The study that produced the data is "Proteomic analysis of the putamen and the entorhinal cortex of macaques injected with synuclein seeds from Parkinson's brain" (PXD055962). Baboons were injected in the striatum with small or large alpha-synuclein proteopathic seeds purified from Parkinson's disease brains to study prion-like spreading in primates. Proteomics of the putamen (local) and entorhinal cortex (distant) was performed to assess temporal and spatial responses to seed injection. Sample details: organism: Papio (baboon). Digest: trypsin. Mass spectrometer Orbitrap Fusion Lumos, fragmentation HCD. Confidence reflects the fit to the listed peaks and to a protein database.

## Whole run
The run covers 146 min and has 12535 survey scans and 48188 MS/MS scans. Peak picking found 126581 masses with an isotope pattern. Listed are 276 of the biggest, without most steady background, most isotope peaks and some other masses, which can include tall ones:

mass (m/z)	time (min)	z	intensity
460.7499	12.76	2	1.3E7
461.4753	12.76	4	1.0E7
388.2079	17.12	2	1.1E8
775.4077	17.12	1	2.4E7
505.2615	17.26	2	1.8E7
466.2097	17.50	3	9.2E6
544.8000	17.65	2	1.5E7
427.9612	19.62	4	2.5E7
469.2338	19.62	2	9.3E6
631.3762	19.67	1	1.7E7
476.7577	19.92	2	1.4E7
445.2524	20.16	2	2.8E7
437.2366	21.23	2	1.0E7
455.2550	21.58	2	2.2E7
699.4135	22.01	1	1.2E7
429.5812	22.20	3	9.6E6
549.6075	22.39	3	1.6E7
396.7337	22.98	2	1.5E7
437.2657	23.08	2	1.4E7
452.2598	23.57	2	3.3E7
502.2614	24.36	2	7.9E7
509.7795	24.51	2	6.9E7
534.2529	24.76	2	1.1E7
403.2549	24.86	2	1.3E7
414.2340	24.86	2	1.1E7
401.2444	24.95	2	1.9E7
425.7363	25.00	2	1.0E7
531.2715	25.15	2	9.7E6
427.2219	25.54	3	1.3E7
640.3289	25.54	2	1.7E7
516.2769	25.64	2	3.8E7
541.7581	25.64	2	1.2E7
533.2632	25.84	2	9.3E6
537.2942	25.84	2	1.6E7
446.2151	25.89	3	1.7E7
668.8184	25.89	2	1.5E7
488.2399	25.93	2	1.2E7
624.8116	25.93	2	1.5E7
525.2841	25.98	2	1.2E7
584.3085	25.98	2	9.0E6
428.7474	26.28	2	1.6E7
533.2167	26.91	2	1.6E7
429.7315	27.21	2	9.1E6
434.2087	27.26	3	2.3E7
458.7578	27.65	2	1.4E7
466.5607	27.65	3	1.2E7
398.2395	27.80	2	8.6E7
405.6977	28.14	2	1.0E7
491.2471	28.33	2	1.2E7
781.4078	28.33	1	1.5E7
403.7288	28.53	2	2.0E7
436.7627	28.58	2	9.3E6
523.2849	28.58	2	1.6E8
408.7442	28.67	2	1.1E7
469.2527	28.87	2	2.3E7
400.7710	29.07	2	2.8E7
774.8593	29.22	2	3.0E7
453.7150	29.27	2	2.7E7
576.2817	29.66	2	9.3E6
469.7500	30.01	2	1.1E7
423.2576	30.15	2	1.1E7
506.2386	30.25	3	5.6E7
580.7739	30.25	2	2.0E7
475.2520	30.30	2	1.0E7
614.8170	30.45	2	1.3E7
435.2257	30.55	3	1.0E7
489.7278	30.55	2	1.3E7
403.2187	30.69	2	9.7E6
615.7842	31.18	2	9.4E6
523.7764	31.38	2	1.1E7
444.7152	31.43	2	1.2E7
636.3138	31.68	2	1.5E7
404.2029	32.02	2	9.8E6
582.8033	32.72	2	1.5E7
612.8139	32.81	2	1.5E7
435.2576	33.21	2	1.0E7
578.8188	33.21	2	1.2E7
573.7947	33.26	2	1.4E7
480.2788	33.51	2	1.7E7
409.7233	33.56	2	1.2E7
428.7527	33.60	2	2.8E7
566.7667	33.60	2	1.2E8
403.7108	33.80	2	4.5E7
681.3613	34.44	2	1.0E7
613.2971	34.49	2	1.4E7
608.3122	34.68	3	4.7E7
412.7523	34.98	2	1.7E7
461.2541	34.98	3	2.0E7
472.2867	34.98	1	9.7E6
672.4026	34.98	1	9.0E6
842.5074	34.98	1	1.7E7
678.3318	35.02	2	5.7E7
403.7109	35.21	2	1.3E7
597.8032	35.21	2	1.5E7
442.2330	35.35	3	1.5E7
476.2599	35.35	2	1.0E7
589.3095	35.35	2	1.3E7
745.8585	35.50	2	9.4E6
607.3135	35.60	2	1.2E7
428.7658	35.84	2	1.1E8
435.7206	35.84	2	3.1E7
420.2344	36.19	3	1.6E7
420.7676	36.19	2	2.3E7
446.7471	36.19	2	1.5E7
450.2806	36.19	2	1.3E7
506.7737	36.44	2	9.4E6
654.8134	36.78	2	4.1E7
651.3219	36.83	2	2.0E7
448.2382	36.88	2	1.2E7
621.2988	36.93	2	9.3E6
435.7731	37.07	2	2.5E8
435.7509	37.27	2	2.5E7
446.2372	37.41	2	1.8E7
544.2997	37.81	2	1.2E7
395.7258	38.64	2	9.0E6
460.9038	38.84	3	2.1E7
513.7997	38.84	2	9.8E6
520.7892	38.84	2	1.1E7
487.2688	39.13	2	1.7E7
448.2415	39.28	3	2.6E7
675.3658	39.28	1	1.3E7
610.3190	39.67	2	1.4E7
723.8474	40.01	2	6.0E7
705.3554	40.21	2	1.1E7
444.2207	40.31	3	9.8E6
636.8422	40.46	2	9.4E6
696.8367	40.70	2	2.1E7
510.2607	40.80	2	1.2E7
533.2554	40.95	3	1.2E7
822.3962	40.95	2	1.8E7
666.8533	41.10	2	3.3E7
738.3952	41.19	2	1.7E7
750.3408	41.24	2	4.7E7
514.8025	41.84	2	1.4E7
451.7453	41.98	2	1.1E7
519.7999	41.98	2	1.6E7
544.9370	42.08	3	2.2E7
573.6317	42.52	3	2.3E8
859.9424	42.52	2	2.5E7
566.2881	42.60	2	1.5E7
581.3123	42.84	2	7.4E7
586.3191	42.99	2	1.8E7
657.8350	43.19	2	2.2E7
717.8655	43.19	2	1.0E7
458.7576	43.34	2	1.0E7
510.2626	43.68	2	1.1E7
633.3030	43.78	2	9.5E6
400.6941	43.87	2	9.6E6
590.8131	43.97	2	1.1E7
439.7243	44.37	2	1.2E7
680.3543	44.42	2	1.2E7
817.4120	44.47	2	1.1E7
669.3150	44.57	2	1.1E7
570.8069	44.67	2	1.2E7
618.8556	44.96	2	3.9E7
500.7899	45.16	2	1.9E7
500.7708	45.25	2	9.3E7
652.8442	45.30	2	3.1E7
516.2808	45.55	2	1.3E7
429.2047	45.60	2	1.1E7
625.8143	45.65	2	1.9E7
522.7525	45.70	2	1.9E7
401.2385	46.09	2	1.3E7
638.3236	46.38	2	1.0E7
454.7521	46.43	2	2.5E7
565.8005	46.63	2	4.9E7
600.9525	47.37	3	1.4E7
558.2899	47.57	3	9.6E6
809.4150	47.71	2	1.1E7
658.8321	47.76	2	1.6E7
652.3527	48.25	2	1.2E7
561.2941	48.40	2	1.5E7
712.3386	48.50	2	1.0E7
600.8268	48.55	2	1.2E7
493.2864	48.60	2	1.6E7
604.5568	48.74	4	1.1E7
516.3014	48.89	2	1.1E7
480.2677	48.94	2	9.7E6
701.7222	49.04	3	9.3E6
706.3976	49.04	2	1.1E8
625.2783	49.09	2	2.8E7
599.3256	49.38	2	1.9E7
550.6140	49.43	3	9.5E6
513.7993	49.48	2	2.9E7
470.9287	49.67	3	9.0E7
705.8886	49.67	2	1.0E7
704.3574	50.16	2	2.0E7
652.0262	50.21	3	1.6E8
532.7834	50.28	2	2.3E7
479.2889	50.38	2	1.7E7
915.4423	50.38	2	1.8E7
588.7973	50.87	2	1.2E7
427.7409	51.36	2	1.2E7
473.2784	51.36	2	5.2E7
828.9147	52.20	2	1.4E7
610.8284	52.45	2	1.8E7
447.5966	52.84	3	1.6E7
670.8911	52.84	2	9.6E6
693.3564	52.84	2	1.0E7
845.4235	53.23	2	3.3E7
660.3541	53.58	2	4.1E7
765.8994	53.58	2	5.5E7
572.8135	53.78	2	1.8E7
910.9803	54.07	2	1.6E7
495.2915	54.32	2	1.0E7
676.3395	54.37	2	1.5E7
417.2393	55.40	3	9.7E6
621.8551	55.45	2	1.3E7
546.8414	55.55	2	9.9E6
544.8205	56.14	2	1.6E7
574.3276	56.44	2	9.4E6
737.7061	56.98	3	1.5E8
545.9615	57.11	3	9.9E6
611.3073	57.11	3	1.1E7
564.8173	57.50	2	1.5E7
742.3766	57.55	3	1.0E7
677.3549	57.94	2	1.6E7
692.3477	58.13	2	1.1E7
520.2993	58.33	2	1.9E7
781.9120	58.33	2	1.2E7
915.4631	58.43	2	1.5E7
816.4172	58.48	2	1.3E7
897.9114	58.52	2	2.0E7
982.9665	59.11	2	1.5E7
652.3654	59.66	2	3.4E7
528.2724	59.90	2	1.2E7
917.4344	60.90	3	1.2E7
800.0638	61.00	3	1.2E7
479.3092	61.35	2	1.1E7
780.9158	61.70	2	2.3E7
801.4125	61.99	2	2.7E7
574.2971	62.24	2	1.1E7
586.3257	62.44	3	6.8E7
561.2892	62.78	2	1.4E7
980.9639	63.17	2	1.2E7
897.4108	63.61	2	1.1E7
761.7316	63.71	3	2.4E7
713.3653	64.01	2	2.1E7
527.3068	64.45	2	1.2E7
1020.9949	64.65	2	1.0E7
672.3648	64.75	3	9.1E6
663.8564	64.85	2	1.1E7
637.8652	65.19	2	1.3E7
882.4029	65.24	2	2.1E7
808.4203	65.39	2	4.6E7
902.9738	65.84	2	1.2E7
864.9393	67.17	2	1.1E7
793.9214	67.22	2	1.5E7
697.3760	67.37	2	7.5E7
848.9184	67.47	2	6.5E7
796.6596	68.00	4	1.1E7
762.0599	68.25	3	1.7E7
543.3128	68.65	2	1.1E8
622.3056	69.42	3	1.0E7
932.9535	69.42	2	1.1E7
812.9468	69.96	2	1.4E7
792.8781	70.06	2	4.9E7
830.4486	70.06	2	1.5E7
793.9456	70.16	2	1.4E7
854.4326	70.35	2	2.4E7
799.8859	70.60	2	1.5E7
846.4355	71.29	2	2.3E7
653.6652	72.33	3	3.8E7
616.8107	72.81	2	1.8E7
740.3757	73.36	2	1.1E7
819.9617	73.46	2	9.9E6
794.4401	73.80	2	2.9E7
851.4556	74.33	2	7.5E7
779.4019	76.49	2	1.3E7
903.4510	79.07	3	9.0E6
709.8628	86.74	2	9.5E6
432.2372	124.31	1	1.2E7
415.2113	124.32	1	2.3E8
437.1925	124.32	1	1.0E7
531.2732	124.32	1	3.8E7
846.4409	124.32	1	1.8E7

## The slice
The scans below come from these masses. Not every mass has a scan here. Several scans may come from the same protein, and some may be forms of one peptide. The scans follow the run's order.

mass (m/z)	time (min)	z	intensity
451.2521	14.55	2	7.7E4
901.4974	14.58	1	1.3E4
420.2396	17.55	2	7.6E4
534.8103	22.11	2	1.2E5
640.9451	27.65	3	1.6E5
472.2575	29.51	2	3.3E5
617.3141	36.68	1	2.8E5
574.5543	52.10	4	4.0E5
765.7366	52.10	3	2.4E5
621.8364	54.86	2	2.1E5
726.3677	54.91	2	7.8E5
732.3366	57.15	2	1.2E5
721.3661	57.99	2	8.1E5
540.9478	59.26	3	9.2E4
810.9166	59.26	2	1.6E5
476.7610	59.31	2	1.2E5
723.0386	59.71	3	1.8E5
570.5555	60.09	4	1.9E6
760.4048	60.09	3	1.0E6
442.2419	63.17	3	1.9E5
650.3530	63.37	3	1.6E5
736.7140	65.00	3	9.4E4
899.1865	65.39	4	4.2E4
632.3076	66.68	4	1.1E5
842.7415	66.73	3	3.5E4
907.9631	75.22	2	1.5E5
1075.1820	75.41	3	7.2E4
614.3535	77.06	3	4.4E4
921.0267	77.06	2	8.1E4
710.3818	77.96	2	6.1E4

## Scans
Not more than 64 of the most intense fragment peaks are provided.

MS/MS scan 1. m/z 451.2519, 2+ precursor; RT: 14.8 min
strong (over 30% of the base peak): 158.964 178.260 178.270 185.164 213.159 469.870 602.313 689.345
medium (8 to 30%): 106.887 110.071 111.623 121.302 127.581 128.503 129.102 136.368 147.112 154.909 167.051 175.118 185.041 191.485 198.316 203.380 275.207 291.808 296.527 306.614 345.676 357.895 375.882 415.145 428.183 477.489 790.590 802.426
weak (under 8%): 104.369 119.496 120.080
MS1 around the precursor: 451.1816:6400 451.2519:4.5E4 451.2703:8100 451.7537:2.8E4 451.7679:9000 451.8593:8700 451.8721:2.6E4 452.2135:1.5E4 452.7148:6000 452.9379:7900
Top hit: VLSPDDKK
Match confidence: 0.98
Ion assignments: y1-H2O+ at 129.102 | y1+ at 147.112 | a2+ at 185.164 | b2+ at 213.159 | y2+ at 275.207 | int SPDD at 415.145 | y5+ at 602.313 | y6+ at 689.345 | y7+ at 802.426

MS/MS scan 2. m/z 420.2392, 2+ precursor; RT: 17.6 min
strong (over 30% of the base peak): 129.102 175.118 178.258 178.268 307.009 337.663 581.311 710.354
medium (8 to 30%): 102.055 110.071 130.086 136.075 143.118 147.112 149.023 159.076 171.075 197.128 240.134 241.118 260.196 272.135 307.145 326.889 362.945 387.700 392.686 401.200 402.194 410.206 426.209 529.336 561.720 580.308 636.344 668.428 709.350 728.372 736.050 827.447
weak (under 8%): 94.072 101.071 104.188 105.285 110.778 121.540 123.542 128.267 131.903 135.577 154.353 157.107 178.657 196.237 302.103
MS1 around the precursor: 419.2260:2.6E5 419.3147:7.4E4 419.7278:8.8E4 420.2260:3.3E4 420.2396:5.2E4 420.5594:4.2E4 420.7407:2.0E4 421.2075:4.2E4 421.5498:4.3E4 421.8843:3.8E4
Top hit: RDPGPLGK
Match confidence: 0.90
Ion assignments: y1-H2O+ at 129.102 | y1-NH3+ at 130.086 | y1+ at 147.112 | b2+ at 272.135 | b4+ at 426.209 | b6+ at 636.344

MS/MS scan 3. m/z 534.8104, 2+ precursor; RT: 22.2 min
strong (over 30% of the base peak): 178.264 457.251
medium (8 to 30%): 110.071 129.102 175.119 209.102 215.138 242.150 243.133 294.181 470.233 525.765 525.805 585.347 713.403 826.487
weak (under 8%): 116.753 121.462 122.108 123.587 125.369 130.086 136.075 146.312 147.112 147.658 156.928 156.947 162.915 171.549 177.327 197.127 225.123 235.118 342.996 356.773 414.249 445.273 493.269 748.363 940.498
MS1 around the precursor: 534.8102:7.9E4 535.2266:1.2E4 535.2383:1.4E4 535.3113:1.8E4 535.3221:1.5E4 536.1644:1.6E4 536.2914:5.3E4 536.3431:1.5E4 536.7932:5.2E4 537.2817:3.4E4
Top hit: ELLQKPNAR
Match confidence: 0.95
Ion assignments: y1+ at 175.119 | a2+ at 215.138 | b2-H2O+ at 225.123 | b2+ at 243.133 | y4+ at 457.251 | precursor-H2O++ at 525.805 | y5+ at 585.347 | y6+ at 713.403 | y7+ at 826.487

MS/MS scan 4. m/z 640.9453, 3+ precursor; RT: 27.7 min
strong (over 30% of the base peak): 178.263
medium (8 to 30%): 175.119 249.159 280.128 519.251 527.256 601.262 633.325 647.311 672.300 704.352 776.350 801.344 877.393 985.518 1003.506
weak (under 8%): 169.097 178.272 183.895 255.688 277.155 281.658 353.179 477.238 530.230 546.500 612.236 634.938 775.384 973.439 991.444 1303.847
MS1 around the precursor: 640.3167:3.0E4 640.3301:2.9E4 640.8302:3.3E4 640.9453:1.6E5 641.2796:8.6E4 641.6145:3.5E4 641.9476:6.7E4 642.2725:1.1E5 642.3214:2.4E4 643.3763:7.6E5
Top hit: PAMETAAEENTEQSQER
Match confidence: 0.99
Ion assignments: b2+ at 169.097 | y1+ at 175.119 | y4+ at 519.251 | b5+ at 530.230 | b6+ at 601.262 | precursor-H2O+++ at 634.938 | y5+ at 647.311 | b7+ at 672.300 | y6+ at 776.350 | b8+ at 801.344 | y7+ at 877.393 | y8-H2O+ at 973.439 | y8+ at 991.444

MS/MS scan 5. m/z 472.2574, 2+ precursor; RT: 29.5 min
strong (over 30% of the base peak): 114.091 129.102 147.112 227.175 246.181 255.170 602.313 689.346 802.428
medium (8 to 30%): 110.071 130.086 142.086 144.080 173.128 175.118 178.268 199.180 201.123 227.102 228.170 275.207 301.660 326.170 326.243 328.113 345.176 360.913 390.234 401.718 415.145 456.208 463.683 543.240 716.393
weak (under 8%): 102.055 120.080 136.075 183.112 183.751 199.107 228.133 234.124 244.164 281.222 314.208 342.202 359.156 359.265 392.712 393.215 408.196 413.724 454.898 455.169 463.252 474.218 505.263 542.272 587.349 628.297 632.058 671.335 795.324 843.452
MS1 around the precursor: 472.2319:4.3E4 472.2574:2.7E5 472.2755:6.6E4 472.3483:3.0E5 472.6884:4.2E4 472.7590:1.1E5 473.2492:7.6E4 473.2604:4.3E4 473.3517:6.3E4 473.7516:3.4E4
Against scan 1, the neutral mass is about 42.01 Da heavier. The peaks in common include that scan's y1+, y2+, y5+, y6+ and y7+. Shifted by that mass: scan 1's b2+ to 255.170.
Top hit: [Acetyl]-VLSPDDKK
Match confidence: 0.99
Ion assignments: a1+ at 114.091 | y1-H2O+ at 129.102 | y1-NH3+ at 130.086 | b1+ at 142.086 | y1+ at 147.112 | int LS-CO at 173.128 | int LS-H2O at 183.112 | int LS at 201.123 | a2+ at 227.175 | b2+ at 255.170 | y2+ at 275.207 | y5++ at 301.660 | a3+ at 314.208 | int PDD at 328.113 | b3+ at 342.202 | y6++ at 345.176 | int DDK at 359.156 | y3+ at 390.234 | y7-H2O++ at 392.712 | y7-H2O++ M+1 at 393.215 | y7++ at 401.718 | int SPDD at 415.145 | int PDDK at 456.208 | precursor-H2O++ at 463.252 | y4+ at 505.263 | y5+ at 602.313 | y6-H2O+ at 671.335 | y6+ at 689.346 | y7+ at 802.428

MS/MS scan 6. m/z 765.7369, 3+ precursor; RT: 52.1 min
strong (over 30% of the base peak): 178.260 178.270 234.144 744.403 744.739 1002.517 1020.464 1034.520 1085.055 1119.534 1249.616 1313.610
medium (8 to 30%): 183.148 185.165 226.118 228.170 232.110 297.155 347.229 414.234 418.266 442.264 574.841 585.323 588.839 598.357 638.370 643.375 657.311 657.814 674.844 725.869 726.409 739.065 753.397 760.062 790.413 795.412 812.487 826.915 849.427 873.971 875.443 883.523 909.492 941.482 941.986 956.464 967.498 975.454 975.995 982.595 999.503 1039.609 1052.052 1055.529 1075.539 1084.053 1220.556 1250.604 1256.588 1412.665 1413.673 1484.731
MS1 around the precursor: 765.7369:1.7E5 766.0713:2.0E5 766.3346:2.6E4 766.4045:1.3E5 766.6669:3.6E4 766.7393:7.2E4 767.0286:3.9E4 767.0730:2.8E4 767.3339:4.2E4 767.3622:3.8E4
Top hit: KVADALTLAVGHVDDM[Oxidation]PQALSK
Match confidence: 0.99
Ion assignments: int PQ at 226.118 | b2+ at 228.170 | y2+ at 234.144 | int PQA at 297.155 | y3+ at 347.229 | b4+ at 414.234 | y4+ at 418.266 | b9++ at 442.264 | b12++ at 588.839 | b6+ at 598.357 | b13++ at 638.370 | y6+ at 643.375 | y12++ at 657.311 | y12++ M+1 at 657.814 | y7-CH4SO+ at 726.409 | b15-H2O++ at 744.403 | b15++ at 753.397 | precursor-NH3+++ at 760.062 | y7+ at 790.413 | b8+ at 812.487 | b16++ at 826.915 | y16++ at 849.427 | b17++ at 875.443 | b9+ at 883.523 | y18-CH4SO++ at 909.492 | y18++ at 941.482 | y18++ M+1 at 941.986 | y9-CH4SO+ at 956.464 | b10+ at 982.595 | y20-CH4SO++ at 1002.517 | y9+ at 1020.464 | y20++ at 1034.520 | b11+ at 1039.609 | y21-CH4SO++ at 1052.052 | y10-CH4SO+ at 1055.529 | y21-NH3++ at 1075.539 | y21++ at 1084.053 | y10+ at 1119.534 | y12-CH4SO+ at 1249.616 | y11+ at 1256.588 | y12+ at 1313.610 | y13+ at 1412.665 | y13+ M+1 at 1413.673

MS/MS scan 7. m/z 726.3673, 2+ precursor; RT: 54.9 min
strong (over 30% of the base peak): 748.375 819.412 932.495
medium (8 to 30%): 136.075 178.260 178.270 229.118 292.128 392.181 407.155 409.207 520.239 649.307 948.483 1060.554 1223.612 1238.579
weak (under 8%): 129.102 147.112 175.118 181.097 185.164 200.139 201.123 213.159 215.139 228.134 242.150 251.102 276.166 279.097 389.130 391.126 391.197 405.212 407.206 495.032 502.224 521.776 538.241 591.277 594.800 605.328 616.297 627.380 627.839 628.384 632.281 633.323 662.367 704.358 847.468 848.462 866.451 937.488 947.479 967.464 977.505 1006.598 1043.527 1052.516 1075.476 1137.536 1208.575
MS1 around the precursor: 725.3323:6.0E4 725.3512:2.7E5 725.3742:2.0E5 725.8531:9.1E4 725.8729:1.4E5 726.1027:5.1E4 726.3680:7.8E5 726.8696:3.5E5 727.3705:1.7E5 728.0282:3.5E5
Top hit: LDYQIAVQNMTR
Match confidence: 0.75
Other candidates: something unlisted, probability 0.25
Ion assignments: Y immonium at 136.075 | y1+ at 175.118 | int VQ-CO at 200.139 | a2+ at 201.123 | int VQ at 228.134 | b2+ at 229.118 | int QI at 242.150 | int DY-CO at 251.102 | y2+ at 276.166 | int DY at 279.097 | int YQ at 292.128 | b3+ at 392.181 | int YQI at 405.212 | int DYQ at 407.155 | y3+ at 407.206 | b4-H2O+ at 502.224 | b4+ at 520.239 | y9-H2O++ at 521.776 | a5+ at 605.328 | b5-NH3+ at 616.297 | y5-NH3+ at 632.281 | b5+ at 633.323 | y5+ at 649.307 | b6+ at 704.358 | y6+ at 748.375 | y7+ at 819.412 | y8+ at 932.495 | y9-NH3+ at 1043.527 | y9+ at 1060.554 | y10+ at 1223.612

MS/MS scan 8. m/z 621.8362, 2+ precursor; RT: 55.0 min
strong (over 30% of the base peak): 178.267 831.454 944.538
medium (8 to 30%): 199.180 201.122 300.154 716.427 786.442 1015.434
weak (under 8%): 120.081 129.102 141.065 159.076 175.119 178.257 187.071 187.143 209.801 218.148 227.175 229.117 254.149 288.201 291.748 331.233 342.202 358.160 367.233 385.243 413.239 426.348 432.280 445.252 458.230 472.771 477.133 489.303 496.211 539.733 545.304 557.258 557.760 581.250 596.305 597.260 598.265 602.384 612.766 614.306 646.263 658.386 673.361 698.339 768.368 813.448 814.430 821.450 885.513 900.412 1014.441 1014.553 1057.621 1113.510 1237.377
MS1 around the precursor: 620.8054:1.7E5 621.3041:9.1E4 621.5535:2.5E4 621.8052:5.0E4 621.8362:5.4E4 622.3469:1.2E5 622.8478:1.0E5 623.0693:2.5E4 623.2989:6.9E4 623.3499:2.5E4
Top hit: DIEVLQEQIR
Match confidence: 0.90
Ion assignments: y1+ at 175.119 | a2+ at 201.122 | b2+ at 229.117 | y2+ at 288.201 | b3+ at 358.160 | y4+ at 545.304 | y5+ at 673.361 | y6+ at 786.442 | y7+ at 885.513 | y8+ at 1014.553
Probable second peptide in the scan: ADLINNLGTIAK [z=2] - b2+ at 187.071 | y2+ at 218.148 | b3+ at 300.154 | y3+ at 331.233 | b4+ at 413.239 | y4+ at 432.280 | y5+ at 489.303 | y6+ at 602.384 | y7+ at 716.427

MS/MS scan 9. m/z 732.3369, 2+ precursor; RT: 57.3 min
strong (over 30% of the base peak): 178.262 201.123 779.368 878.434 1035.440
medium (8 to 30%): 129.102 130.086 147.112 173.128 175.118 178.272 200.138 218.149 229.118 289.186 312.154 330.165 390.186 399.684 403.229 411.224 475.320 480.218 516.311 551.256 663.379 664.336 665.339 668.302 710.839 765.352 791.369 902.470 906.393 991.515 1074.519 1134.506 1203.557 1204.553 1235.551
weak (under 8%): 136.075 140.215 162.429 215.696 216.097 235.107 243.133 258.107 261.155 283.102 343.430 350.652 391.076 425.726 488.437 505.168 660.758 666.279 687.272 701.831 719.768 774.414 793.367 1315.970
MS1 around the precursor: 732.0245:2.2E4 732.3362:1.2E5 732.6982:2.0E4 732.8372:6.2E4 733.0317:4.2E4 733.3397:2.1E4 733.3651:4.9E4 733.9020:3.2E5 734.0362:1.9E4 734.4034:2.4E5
Top hit: DITVEDMNELER
Match confidence: 0.99
Ion assignments: y1+ at 175.118 | a2+ at 201.123 | b2+ at 229.118 | b3-H2O+ at 312.154 | b3+ at 330.165 | b4-H2O+ at 411.224 | y6+ at 791.369 | y7+ at 906.393 | y8+ at 1035.440 | y9+ at 1134.506 | y10+ at 1235.551

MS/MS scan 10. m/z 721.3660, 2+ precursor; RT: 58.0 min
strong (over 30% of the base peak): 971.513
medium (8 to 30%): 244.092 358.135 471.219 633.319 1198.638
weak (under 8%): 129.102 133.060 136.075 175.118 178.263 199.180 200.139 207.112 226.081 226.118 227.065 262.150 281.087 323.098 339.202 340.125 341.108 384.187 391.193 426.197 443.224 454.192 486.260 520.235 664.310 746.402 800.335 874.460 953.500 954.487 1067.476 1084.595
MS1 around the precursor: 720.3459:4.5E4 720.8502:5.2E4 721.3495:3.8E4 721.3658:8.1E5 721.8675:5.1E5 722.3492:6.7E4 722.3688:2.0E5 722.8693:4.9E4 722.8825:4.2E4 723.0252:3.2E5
Top hit: DQNLPQILEESR
Match confidence: 0.99
Ion assignments: y1+ at 175.118 | b2-H2O+ at 226.081 | int PQ at 226.118 | b2-NH3+ at 227.065 | b2+ at 244.092 | y2+ at 262.150 | int LPQ at 339.202 | b3-H2O+ at 340.125 | b3-NH3+ at 341.108 | b3+ at 358.135 | y3+ at 391.193 | a4+ at 443.224 | b4-NH3+ at 454.192 | b4+ at 471.219 | y8++ at 486.260 | y4+ at 520.235 | y5+ at 633.319 | y6+ at 746.402 | y7+ at 874.460 | y8-H2O+ at 953.500 | y8-NH3+ at 954.487 | y8+ at 971.513 | y9+ at 1084.595 | y10+ at 1198.638

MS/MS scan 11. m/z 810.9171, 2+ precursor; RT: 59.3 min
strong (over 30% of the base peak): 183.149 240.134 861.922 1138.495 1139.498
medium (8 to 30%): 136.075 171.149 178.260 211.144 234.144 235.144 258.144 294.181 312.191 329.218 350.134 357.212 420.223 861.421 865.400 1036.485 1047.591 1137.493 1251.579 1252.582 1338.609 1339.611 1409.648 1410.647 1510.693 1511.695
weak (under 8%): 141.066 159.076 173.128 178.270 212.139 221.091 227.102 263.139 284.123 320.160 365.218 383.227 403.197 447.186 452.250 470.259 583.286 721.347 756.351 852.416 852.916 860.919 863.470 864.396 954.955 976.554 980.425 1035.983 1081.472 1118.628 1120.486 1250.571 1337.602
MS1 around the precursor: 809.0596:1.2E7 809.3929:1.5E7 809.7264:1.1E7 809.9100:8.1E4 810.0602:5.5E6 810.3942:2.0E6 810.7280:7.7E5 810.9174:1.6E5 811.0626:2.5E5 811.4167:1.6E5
Top hit: TDANTAAIQAVLYNR
Match confidence: 0.90
Ion assignments: Y immonium at 136.075 | y7+ at 863.470 | y8+ at 976.554 | y9+ at 1047.591 | y10+ at 1118.628

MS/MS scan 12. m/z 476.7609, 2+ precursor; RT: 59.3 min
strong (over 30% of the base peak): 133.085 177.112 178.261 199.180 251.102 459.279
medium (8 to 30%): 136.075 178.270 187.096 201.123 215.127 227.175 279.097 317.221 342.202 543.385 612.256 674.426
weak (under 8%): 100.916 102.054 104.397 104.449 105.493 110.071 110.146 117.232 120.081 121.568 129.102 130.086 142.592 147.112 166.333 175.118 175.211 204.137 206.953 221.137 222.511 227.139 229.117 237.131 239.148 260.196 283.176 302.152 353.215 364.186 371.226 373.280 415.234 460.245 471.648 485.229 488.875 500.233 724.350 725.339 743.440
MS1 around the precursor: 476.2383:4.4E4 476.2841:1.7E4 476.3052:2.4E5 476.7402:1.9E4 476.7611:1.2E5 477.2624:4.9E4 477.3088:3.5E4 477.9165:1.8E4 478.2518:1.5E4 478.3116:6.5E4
Top hit: DYMAVLIK
Match confidence: 0.99
Ion assignments: y1-H2O+ at 129.102 | y1-NH3+ at 130.086 | Y immonium at 136.075 | y1+ at 147.112 | a2+ at 251.102 | y2+ at 260.196 | b2+ at 279.097 | int MAV at 302.152 | y3+ at 373.280 | int MAVL at 415.234 | y5+ at 543.385 | y6+ at 674.426

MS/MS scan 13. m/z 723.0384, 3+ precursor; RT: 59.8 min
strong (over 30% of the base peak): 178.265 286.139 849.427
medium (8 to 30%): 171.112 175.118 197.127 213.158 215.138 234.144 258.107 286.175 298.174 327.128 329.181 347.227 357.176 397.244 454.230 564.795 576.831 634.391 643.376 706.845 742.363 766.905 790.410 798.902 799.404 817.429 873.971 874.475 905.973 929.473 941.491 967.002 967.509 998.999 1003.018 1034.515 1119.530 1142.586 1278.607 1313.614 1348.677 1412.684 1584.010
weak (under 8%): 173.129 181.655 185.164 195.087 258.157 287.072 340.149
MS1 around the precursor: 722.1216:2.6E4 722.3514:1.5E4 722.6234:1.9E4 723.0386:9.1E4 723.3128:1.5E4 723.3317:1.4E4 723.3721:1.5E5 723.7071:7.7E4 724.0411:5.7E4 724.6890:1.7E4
Relative to scan 6, the neutral mass is about 128.10 Da lighter. Recurring here: that scan's y6+, y7+, y10+, y12+, y13+, y16++, y18++ and y20++. Moved by the same mass: scan 6's b4+ to 286.139 (b3+ here).
Top hit: VADALTLAVGHVDDM[Oxidation]PQALSK
Match confidence: 0.99
Ion assignments: b2+ at 171.112 | int GH at 195.087 | int LT-H2O at 197.127 | int LT at 215.138 | y2+ at 234.144 | int ADA at 258.107 | b3+ at 286.139 | int ALT at 286.175 | a4+ at 329.181 | y3+ at 347.227 | b4+ at 357.176 | y6+ at 643.376 | y13++ at 706.845 | y14++ at 742.363 | y15-CH4SO++ at 766.905 | y7+ at 790.410 | y15++ at 798.902 | y15++ M+1 at 799.404 | y16-CH4SO++ at 817.429 | y16++ at 849.427 | y17-CH4SO++ at 873.971 | y17-CH4SO++ M+1 at 874.475 | y17++ at 905.973 | y18++ at 941.491 | y19-CH4SO++ at 967.002 | y19++ at 998.999 | y20++ at 1034.515 | y10+ at 1119.530 | y12+ at 1313.614 | y13-CH4SO+ at 1348.677 | y13+ at 1412.684

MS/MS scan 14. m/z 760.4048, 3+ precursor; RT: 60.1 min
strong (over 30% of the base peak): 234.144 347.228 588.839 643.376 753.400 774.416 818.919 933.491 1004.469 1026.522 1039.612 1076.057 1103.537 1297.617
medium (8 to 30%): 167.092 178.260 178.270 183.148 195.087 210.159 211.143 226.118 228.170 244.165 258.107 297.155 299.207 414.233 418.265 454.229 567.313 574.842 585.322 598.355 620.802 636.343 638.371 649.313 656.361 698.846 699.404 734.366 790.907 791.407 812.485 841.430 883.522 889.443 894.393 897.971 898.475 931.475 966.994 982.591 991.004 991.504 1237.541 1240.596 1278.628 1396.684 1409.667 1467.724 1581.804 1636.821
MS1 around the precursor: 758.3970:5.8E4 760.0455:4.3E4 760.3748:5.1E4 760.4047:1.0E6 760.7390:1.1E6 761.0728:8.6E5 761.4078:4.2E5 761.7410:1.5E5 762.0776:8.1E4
Relative to scan 6, this peptide measures about 16.00 Da lighter. The peaks in common include scan 6's b11+, b12++, b13++, b15++, y2+, y3+, y4+ and y6+. Shifted by that mass, divided by the ion's charge: scan 6's b16++ to 818.919, y7+ to 774.416, y9+ to 1004.469, y10+ to 1103.537, y11+ to 1240.596.
Top hit: KVADALTLAVGHVDDMPQALSK
Match confidence: 0.99
Ion assignments: int GH-CO at 167.092 | int GH at 195.087 | b2-H2O+ at 210.159 | b2-NH3+ at 211.143 | int PQ at 226.118 | b2+ at 228.170 | y2+ at 234.144 | int ADA at 258.107 | int PQA at 297.155 | b3+ at 299.207 | y3+ at 347.228 | b4+ at 414.233 | y4+ at 418.265 | b12++ at 588.839 | b6+ at 598.355 | y11++ at 620.802 | b13++ at 638.371 | y6+ at 643.376 | y12++ at 649.313 | y13++ at 698.846 | b7+ at 699.404 | y14++ at 734.366 | b15++ at 753.400 | y7+ at 774.416 | y15++ at 790.907 | y15++ M+1 at 791.407 | b8+ at 812.485 | b16++ at 818.919 | y16++ at 841.430 | b9+ at 883.522 | y8+ at 889.443 | y17++ at 897.971 | y17++ M+1 at 898.475 | b18++ at 931.475 | y18++ at 933.491 | b19++ at 966.994 | b10+ at 982.591 | y19++ at 991.004 | y19++ M+1 at 991.504 | y9+ at 1004.469 | y20++ at 1026.522 | b11+ at 1039.612 | y21++ at 1076.057 | y10+ at 1103.537 | y11+ at 1240.596 | y12+ at 1297.617 | y13+ at 1396.684 | y14+ at 1467.724 | b16+ at 1636.821

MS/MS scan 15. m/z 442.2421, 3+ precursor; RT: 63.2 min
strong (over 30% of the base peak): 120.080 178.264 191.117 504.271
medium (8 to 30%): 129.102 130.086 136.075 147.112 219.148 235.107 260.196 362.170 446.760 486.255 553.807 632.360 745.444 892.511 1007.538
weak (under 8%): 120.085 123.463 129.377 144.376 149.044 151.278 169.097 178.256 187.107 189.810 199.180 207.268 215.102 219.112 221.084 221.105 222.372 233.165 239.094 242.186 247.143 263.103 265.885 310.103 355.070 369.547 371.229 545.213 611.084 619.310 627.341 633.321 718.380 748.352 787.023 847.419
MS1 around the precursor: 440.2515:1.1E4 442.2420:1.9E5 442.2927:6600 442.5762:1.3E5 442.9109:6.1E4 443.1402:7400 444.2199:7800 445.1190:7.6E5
Top hit: AFVDFLKDEIK
Match confidence: 0.99
Ion assignments: F immonium at 120.080 | y1-H2O+ at 129.102 | y1-NH3+ at 130.086 | y1+ at 147.112 | int VD-CO at 187.107 | a2+ at 191.117 | int VD at 215.102 | b2+ at 219.112 | int FV-CO at 219.148 | int DF-CO at 235.107 | y2-H2O+ at 242.186 | int FV at 247.143 | y2+ at 260.196 | int DF at 263.103 | int FVD at 362.170 | y3-H2O+ at 371.229 | y7++ at 446.760 | y4-H2O+ at 486.255 | y9++ at 553.807 | y10++ at 627.341 | y5+ at 632.360 | y6+ at 745.444 | y7+ at 892.511 | y8+ at 1007.538

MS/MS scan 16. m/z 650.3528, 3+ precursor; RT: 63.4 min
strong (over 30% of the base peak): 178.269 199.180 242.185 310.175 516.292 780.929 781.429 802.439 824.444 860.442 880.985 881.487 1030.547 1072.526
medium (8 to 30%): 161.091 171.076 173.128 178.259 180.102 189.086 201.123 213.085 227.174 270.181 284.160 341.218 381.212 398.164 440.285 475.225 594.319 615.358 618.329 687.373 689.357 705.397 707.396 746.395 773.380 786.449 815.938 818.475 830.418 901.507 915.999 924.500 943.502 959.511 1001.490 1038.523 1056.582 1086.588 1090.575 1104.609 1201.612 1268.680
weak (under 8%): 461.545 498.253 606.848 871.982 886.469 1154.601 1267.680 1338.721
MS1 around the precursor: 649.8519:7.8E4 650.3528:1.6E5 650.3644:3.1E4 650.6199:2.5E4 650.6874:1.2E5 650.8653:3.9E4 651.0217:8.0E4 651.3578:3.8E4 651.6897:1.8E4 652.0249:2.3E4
Top hit: TSLSFLNRPDLPNLAYK
Match confidence: 0.99
Ion assignments: a2+ at 161.091 | b2-H2O+ at 171.076 | b2+ at 189.086 | b3-H2O+ at 284.160 | y2+ at 310.175 | y3+ at 381.212 | y6+ at 705.397 | y12++ at 707.396 | y13++ at 780.929 | y13++ M+1 at 781.429 | y14-NH3++ at 815.938 | y7+ at 818.475 | y14++ at 824.444 | y15-H2O++ at 871.982 | y15++ at 880.985 | y15++ M+1 at 881.487 | y16++ at 924.500 | y9+ at 1030.547
Probable second peptide in the scan: IIADIFQYTSK [z=2] - b2+ at 227.174 | y4+ at 498.253 | y6+ at 773.380 | y7+ at 886.469 | y8+ at 1001.490 | y9+ at 1072.526

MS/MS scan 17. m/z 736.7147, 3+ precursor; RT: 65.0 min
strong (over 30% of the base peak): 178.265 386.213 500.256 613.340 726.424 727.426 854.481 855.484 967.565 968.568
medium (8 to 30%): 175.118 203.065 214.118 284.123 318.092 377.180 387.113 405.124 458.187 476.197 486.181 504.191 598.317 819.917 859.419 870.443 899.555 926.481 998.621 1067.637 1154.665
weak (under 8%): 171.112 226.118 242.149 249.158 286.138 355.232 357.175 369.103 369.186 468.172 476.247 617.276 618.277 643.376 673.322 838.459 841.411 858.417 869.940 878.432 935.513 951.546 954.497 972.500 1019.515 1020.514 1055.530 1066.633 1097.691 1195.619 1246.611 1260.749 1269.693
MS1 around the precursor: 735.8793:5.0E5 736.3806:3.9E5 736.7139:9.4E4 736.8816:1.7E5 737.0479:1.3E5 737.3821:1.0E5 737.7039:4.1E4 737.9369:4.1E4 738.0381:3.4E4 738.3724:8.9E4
Top hit: VADALTLAVGH[Carbamidomethyl]VDDMPQALSK
Match confidence: 0.20
Other candidates: VADALTLAVGHVDDM[Carbamidomethyl]PQALSK, probability 0.05; something unlisted, probability 0.75
These differ only in where the modification sits.
Ion assignments (top candidate): b2+ at 171.112 | b3+ at 286.138 | b4+ at 357.175 | y6+ at 643.376 | y16++ at 869.940 | y16++ M+1 at 870.443 | y17++ at 926.481 | y19++ at 1019.515

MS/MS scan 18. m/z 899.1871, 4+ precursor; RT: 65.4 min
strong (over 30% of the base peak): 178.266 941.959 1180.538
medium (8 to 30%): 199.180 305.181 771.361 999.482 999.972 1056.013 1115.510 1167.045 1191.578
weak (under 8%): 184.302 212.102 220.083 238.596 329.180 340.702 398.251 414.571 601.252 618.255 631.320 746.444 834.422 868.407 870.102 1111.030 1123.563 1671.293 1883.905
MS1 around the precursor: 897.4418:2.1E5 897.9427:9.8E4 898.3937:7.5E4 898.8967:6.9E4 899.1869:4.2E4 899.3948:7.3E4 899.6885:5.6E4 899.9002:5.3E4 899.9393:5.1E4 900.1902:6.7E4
Top hit: NQKDDVAQTNLQQIDPNFGSKEDFDSLLQSAK
Match confidence: 0.90
Ion assignments: y3+ at 305.181 | int TNL at 329.180 | b5+ at 601.252 | int PNFGSK at 631.320 | y7+ at 746.444 | b7+ at 771.361 | y17++ at 941.959 | y18++ at 999.482 | y19++ at 1056.013 | y20-H2O++ at 1111.030 | y10+ at 1123.563

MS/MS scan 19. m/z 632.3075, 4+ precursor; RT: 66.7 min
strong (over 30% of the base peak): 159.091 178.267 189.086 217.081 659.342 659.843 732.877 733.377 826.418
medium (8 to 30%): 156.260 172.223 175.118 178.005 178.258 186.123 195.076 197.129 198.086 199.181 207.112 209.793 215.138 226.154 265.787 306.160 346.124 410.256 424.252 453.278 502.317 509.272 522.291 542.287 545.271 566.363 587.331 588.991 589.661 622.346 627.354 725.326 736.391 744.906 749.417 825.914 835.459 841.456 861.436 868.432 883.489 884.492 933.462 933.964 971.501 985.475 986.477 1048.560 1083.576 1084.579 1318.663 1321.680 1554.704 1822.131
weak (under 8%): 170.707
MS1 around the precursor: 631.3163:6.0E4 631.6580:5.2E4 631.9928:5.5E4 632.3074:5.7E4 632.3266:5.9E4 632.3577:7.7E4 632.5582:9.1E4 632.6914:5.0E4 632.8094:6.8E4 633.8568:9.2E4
Top hit: SEEITTGSAWFSFLESHNKLDK
Match confidence: 0.90
Ion assignments: W immonium at 159.091 | a2+ at 189.086 | b2+ at 217.081 | b3+ at 346.124 | y9++ at 542.287 | y11++ at 659.342 | y11++ M+1 at 659.843 | y12++ at 732.877 | y12++ M+1 at 733.377 | y13++ at 825.914 | y13++ M+1 at 826.418 | y7+ at 841.456 | y14++ at 861.436 | y16++ at 933.462 | y16++ M+1 at 933.964 | y9+ at 1083.576 | y9+ M+1 at 1084.579

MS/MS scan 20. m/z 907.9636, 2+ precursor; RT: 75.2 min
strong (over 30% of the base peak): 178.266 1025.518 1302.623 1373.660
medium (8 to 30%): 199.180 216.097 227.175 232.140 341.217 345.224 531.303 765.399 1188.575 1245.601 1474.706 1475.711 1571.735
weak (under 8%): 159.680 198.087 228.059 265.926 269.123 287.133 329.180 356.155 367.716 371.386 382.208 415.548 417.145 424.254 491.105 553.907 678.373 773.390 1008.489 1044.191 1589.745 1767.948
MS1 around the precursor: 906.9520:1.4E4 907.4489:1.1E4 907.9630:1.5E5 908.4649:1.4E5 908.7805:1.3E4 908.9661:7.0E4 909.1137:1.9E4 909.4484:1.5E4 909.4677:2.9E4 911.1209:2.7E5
Top hit: LLNTAGGYPYSFWIGR
Match confidence: 0.99
Ion assignments: int NT-H2O at 198.087 | a2+ at 199.180 | int NT at 216.097 | b2+ at 227.175 | y2+ at 232.140 | int NTA-H2O at 269.123 | int NTA at 287.133 | int LNT at 329.180 | b3+ at 341.217 | y3+ at 345.224 | b4-H2O+ at 424.254 | y4+ at 531.303 | y5+ at 678.373 | y6+ at 765.399 | y8-NH3+ at 1008.489 | y8+ at 1025.518 | y9+ at 1188.575 | y10+ at 1245.601 | y11+ at 1302.623 | y12+ at 1373.660 | y13+ at 1474.706 | y13+ M+1 at 1475.711 | y14-NH3+ at 1571.735

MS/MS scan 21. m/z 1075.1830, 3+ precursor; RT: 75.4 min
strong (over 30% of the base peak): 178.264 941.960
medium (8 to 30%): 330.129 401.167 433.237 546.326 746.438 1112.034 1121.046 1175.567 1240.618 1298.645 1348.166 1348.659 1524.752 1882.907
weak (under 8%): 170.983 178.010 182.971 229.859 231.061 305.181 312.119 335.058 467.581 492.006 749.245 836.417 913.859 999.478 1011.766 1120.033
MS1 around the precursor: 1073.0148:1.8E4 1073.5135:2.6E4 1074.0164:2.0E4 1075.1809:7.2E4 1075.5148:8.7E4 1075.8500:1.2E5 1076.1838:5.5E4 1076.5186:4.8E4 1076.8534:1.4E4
Against scan 18, the neutral mass is about 370.19 Da lighter. Shared peaks include scan 18's y3+, y7+, y17++ and y18++. Shifted by that mass: scan 18's b5+ to 231.061 (b2+ here), b7+ to 401.167 (b4+ here).
Top hit: DDVAQTNLQQIDPNFGSKEDFDSLLQSAK
Match confidence: 0.99
Ion assignments: b2+ at 231.061 | y3+ at 305.181 | b3-H2O+ at 312.119 | b3+ at 330.129 | b4+ at 401.167 | y4+ at 433.237 | y5+ at 546.326 | y7+ at 746.438 | y15++ at 836.417 | y17++ at 941.960 | y18++ at 999.478 | y20++ at 1120.033 | y21-NH3++ at 1175.567 | y22++ at 1240.618 | y24++ at 1348.166 | y24++ M+1 at 1348.659 | y14+ at 1524.752 | y17+ at 1882.907

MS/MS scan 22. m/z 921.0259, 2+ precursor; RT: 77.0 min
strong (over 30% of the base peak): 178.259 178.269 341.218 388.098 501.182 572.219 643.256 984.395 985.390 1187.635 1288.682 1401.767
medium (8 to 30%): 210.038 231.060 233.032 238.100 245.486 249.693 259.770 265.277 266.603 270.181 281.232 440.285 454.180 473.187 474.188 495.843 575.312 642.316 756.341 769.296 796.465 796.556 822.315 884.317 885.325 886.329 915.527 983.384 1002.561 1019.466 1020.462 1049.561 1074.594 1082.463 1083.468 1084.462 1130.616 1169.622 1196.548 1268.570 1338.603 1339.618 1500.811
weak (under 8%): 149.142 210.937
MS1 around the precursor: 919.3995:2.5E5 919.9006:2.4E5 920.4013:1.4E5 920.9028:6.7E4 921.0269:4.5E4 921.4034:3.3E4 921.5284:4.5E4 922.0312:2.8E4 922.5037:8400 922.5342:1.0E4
Top hit: GLVAVITGGASGLGLVTAER
Match confidence: 0.90
Ion assignments: b3+ at 270.181 | b4+ at 341.218 | b5+ at 440.285 | y5+ at 575.312 | y9+ at 915.527 | y10+ at 1002.561 | y12+ at 1130.616 | y13-H2O+ at 1169.622 | y13+ at 1187.635 | y14+ at 1288.682 | y15+ at 1401.767

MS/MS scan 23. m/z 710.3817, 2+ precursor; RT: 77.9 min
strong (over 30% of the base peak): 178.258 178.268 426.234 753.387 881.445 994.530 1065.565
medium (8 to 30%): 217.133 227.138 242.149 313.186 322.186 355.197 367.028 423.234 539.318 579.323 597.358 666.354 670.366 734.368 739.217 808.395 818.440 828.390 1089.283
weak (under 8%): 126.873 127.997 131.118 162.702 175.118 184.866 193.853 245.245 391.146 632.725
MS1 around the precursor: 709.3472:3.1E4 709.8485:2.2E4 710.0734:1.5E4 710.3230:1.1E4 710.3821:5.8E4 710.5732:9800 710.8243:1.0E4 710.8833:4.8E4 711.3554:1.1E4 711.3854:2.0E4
Top hit: [Acetyl]-ALQALQSSGVTFR
Match confidence: 0.99
Ion assignments: y1+ at 175.118 | b2+ at 227.138 | int LQ at 242.149 | int LQA at 313.186 | y2+ at 322.186 | b3+ at 355.197 | y3+ at 423.234 | b4+ at 426.234 | b5+ at 539.318 | y5+ at 579.323 | y6+ at 666.354 | y7+ at 753.387 | y8+ at 881.445 | y9+ at 994.530 | y10+ at 1065.565

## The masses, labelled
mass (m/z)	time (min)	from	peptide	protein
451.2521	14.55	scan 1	VLSPDDKK	HBA (or a close relative)
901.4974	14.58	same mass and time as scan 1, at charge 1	VLSPDDKK	HBA (or a close relative)
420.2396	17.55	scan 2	RDPGPLGK	GPRIN1
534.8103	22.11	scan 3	ELLQKPNAR	GRM3
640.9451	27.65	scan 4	PAMETAAEENTEQSQER	GPM6B
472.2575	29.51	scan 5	[Acetyl]-VLSPDDKK	HBA (or a close relative)
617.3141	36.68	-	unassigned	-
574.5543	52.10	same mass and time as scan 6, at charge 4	KVADALTLAVGHVDDM[Oxidation]PQALSK	HBA (or a close relative)
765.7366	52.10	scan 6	KVADALTLAVGHVDDM[Oxidation]PQALSK	HBA (or a close relative)
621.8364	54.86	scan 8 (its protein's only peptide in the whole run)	DIEVLQEQIR	Family with sequence similarity 81 member A (A0A8I5NM53) (rests on one peptide)
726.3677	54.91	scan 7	LDYQIAVQNMTR (uncertain)	-
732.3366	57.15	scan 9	DITVEDMNELER	CCNY
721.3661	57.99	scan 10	DQNLPQILEESR	CNTNAP1
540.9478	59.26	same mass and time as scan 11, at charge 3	TDANTAAIQAVLYNR	ND5
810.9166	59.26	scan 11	TDANTAAIQAVLYNR	ND5
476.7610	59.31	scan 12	DYMAVLIK	CNTNAP1
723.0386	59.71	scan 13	VADALTLAVGHVDDM[Oxidation]PQALSK	HBA (or a close relative)
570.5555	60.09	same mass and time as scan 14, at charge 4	KVADALTLAVGHVDDMPQALSK	HBA (or a close relative)
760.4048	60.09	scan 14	KVADALTLAVGHVDDMPQALSK	HBA (or a close relative)
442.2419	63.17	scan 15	AFVDFLKDEIK	C1QBP
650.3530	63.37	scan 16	TSLSFLNRPDLPNLAYK	ABHD10
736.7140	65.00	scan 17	VADALTLAVGH[Carbamidomethyl]VDDMPQALSK (only a guess)	HBA (or a close relative), if the peptide is right
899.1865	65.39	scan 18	NQKDDVAQTNLQQIDPNFGSKEDFDSLLQSAK	SLC3A2
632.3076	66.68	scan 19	SEEITTGSAWFSFLESHNKLDK	PEA15
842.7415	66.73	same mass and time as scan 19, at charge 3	SEEITTGSAWFSFLESHNKLDK	PEA15
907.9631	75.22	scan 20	LLNTAGGYPYSFWIGR	CNTNAP1
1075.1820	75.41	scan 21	DDVAQTNLQQIDPNFGSKEDFDSLLQSAK	SLC3A2
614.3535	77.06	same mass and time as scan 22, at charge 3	GLVAVITGGASGLGLVTAER	HSD17B10
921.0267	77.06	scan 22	GLVAVITGGASGLGLVTAER	HSD17B10
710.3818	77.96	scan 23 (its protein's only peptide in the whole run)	[Acetyl]-ALQALQSSGVTFR	TAMM41 (rests on one peptide)

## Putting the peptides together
- Scans 1, 5, 6, 13 and 14: 3 peptides of Hemoglobin subunit alpha (HBA, P63111, Papio anubis). These scans cover residues 2-9 and 62-83 of its 142 residues. Scan 17 may belong here too.
- Scans 10, 12 and 20: 3 peptides of Contactin associated protein 1 (CNTNAP1, A0A096P5U7, Papio anubis). These scans cover residues 682-697, 1106-1113 and 1367-1378 of its 1380 residues.
- Scans 18 and 21: 2 peptides of Amino acid transporter heavy chain SLC3A2 (SLC3A2, A0A2I3N0V4, Papio anubis). These scans cover residues 237-268 of its 600 residues.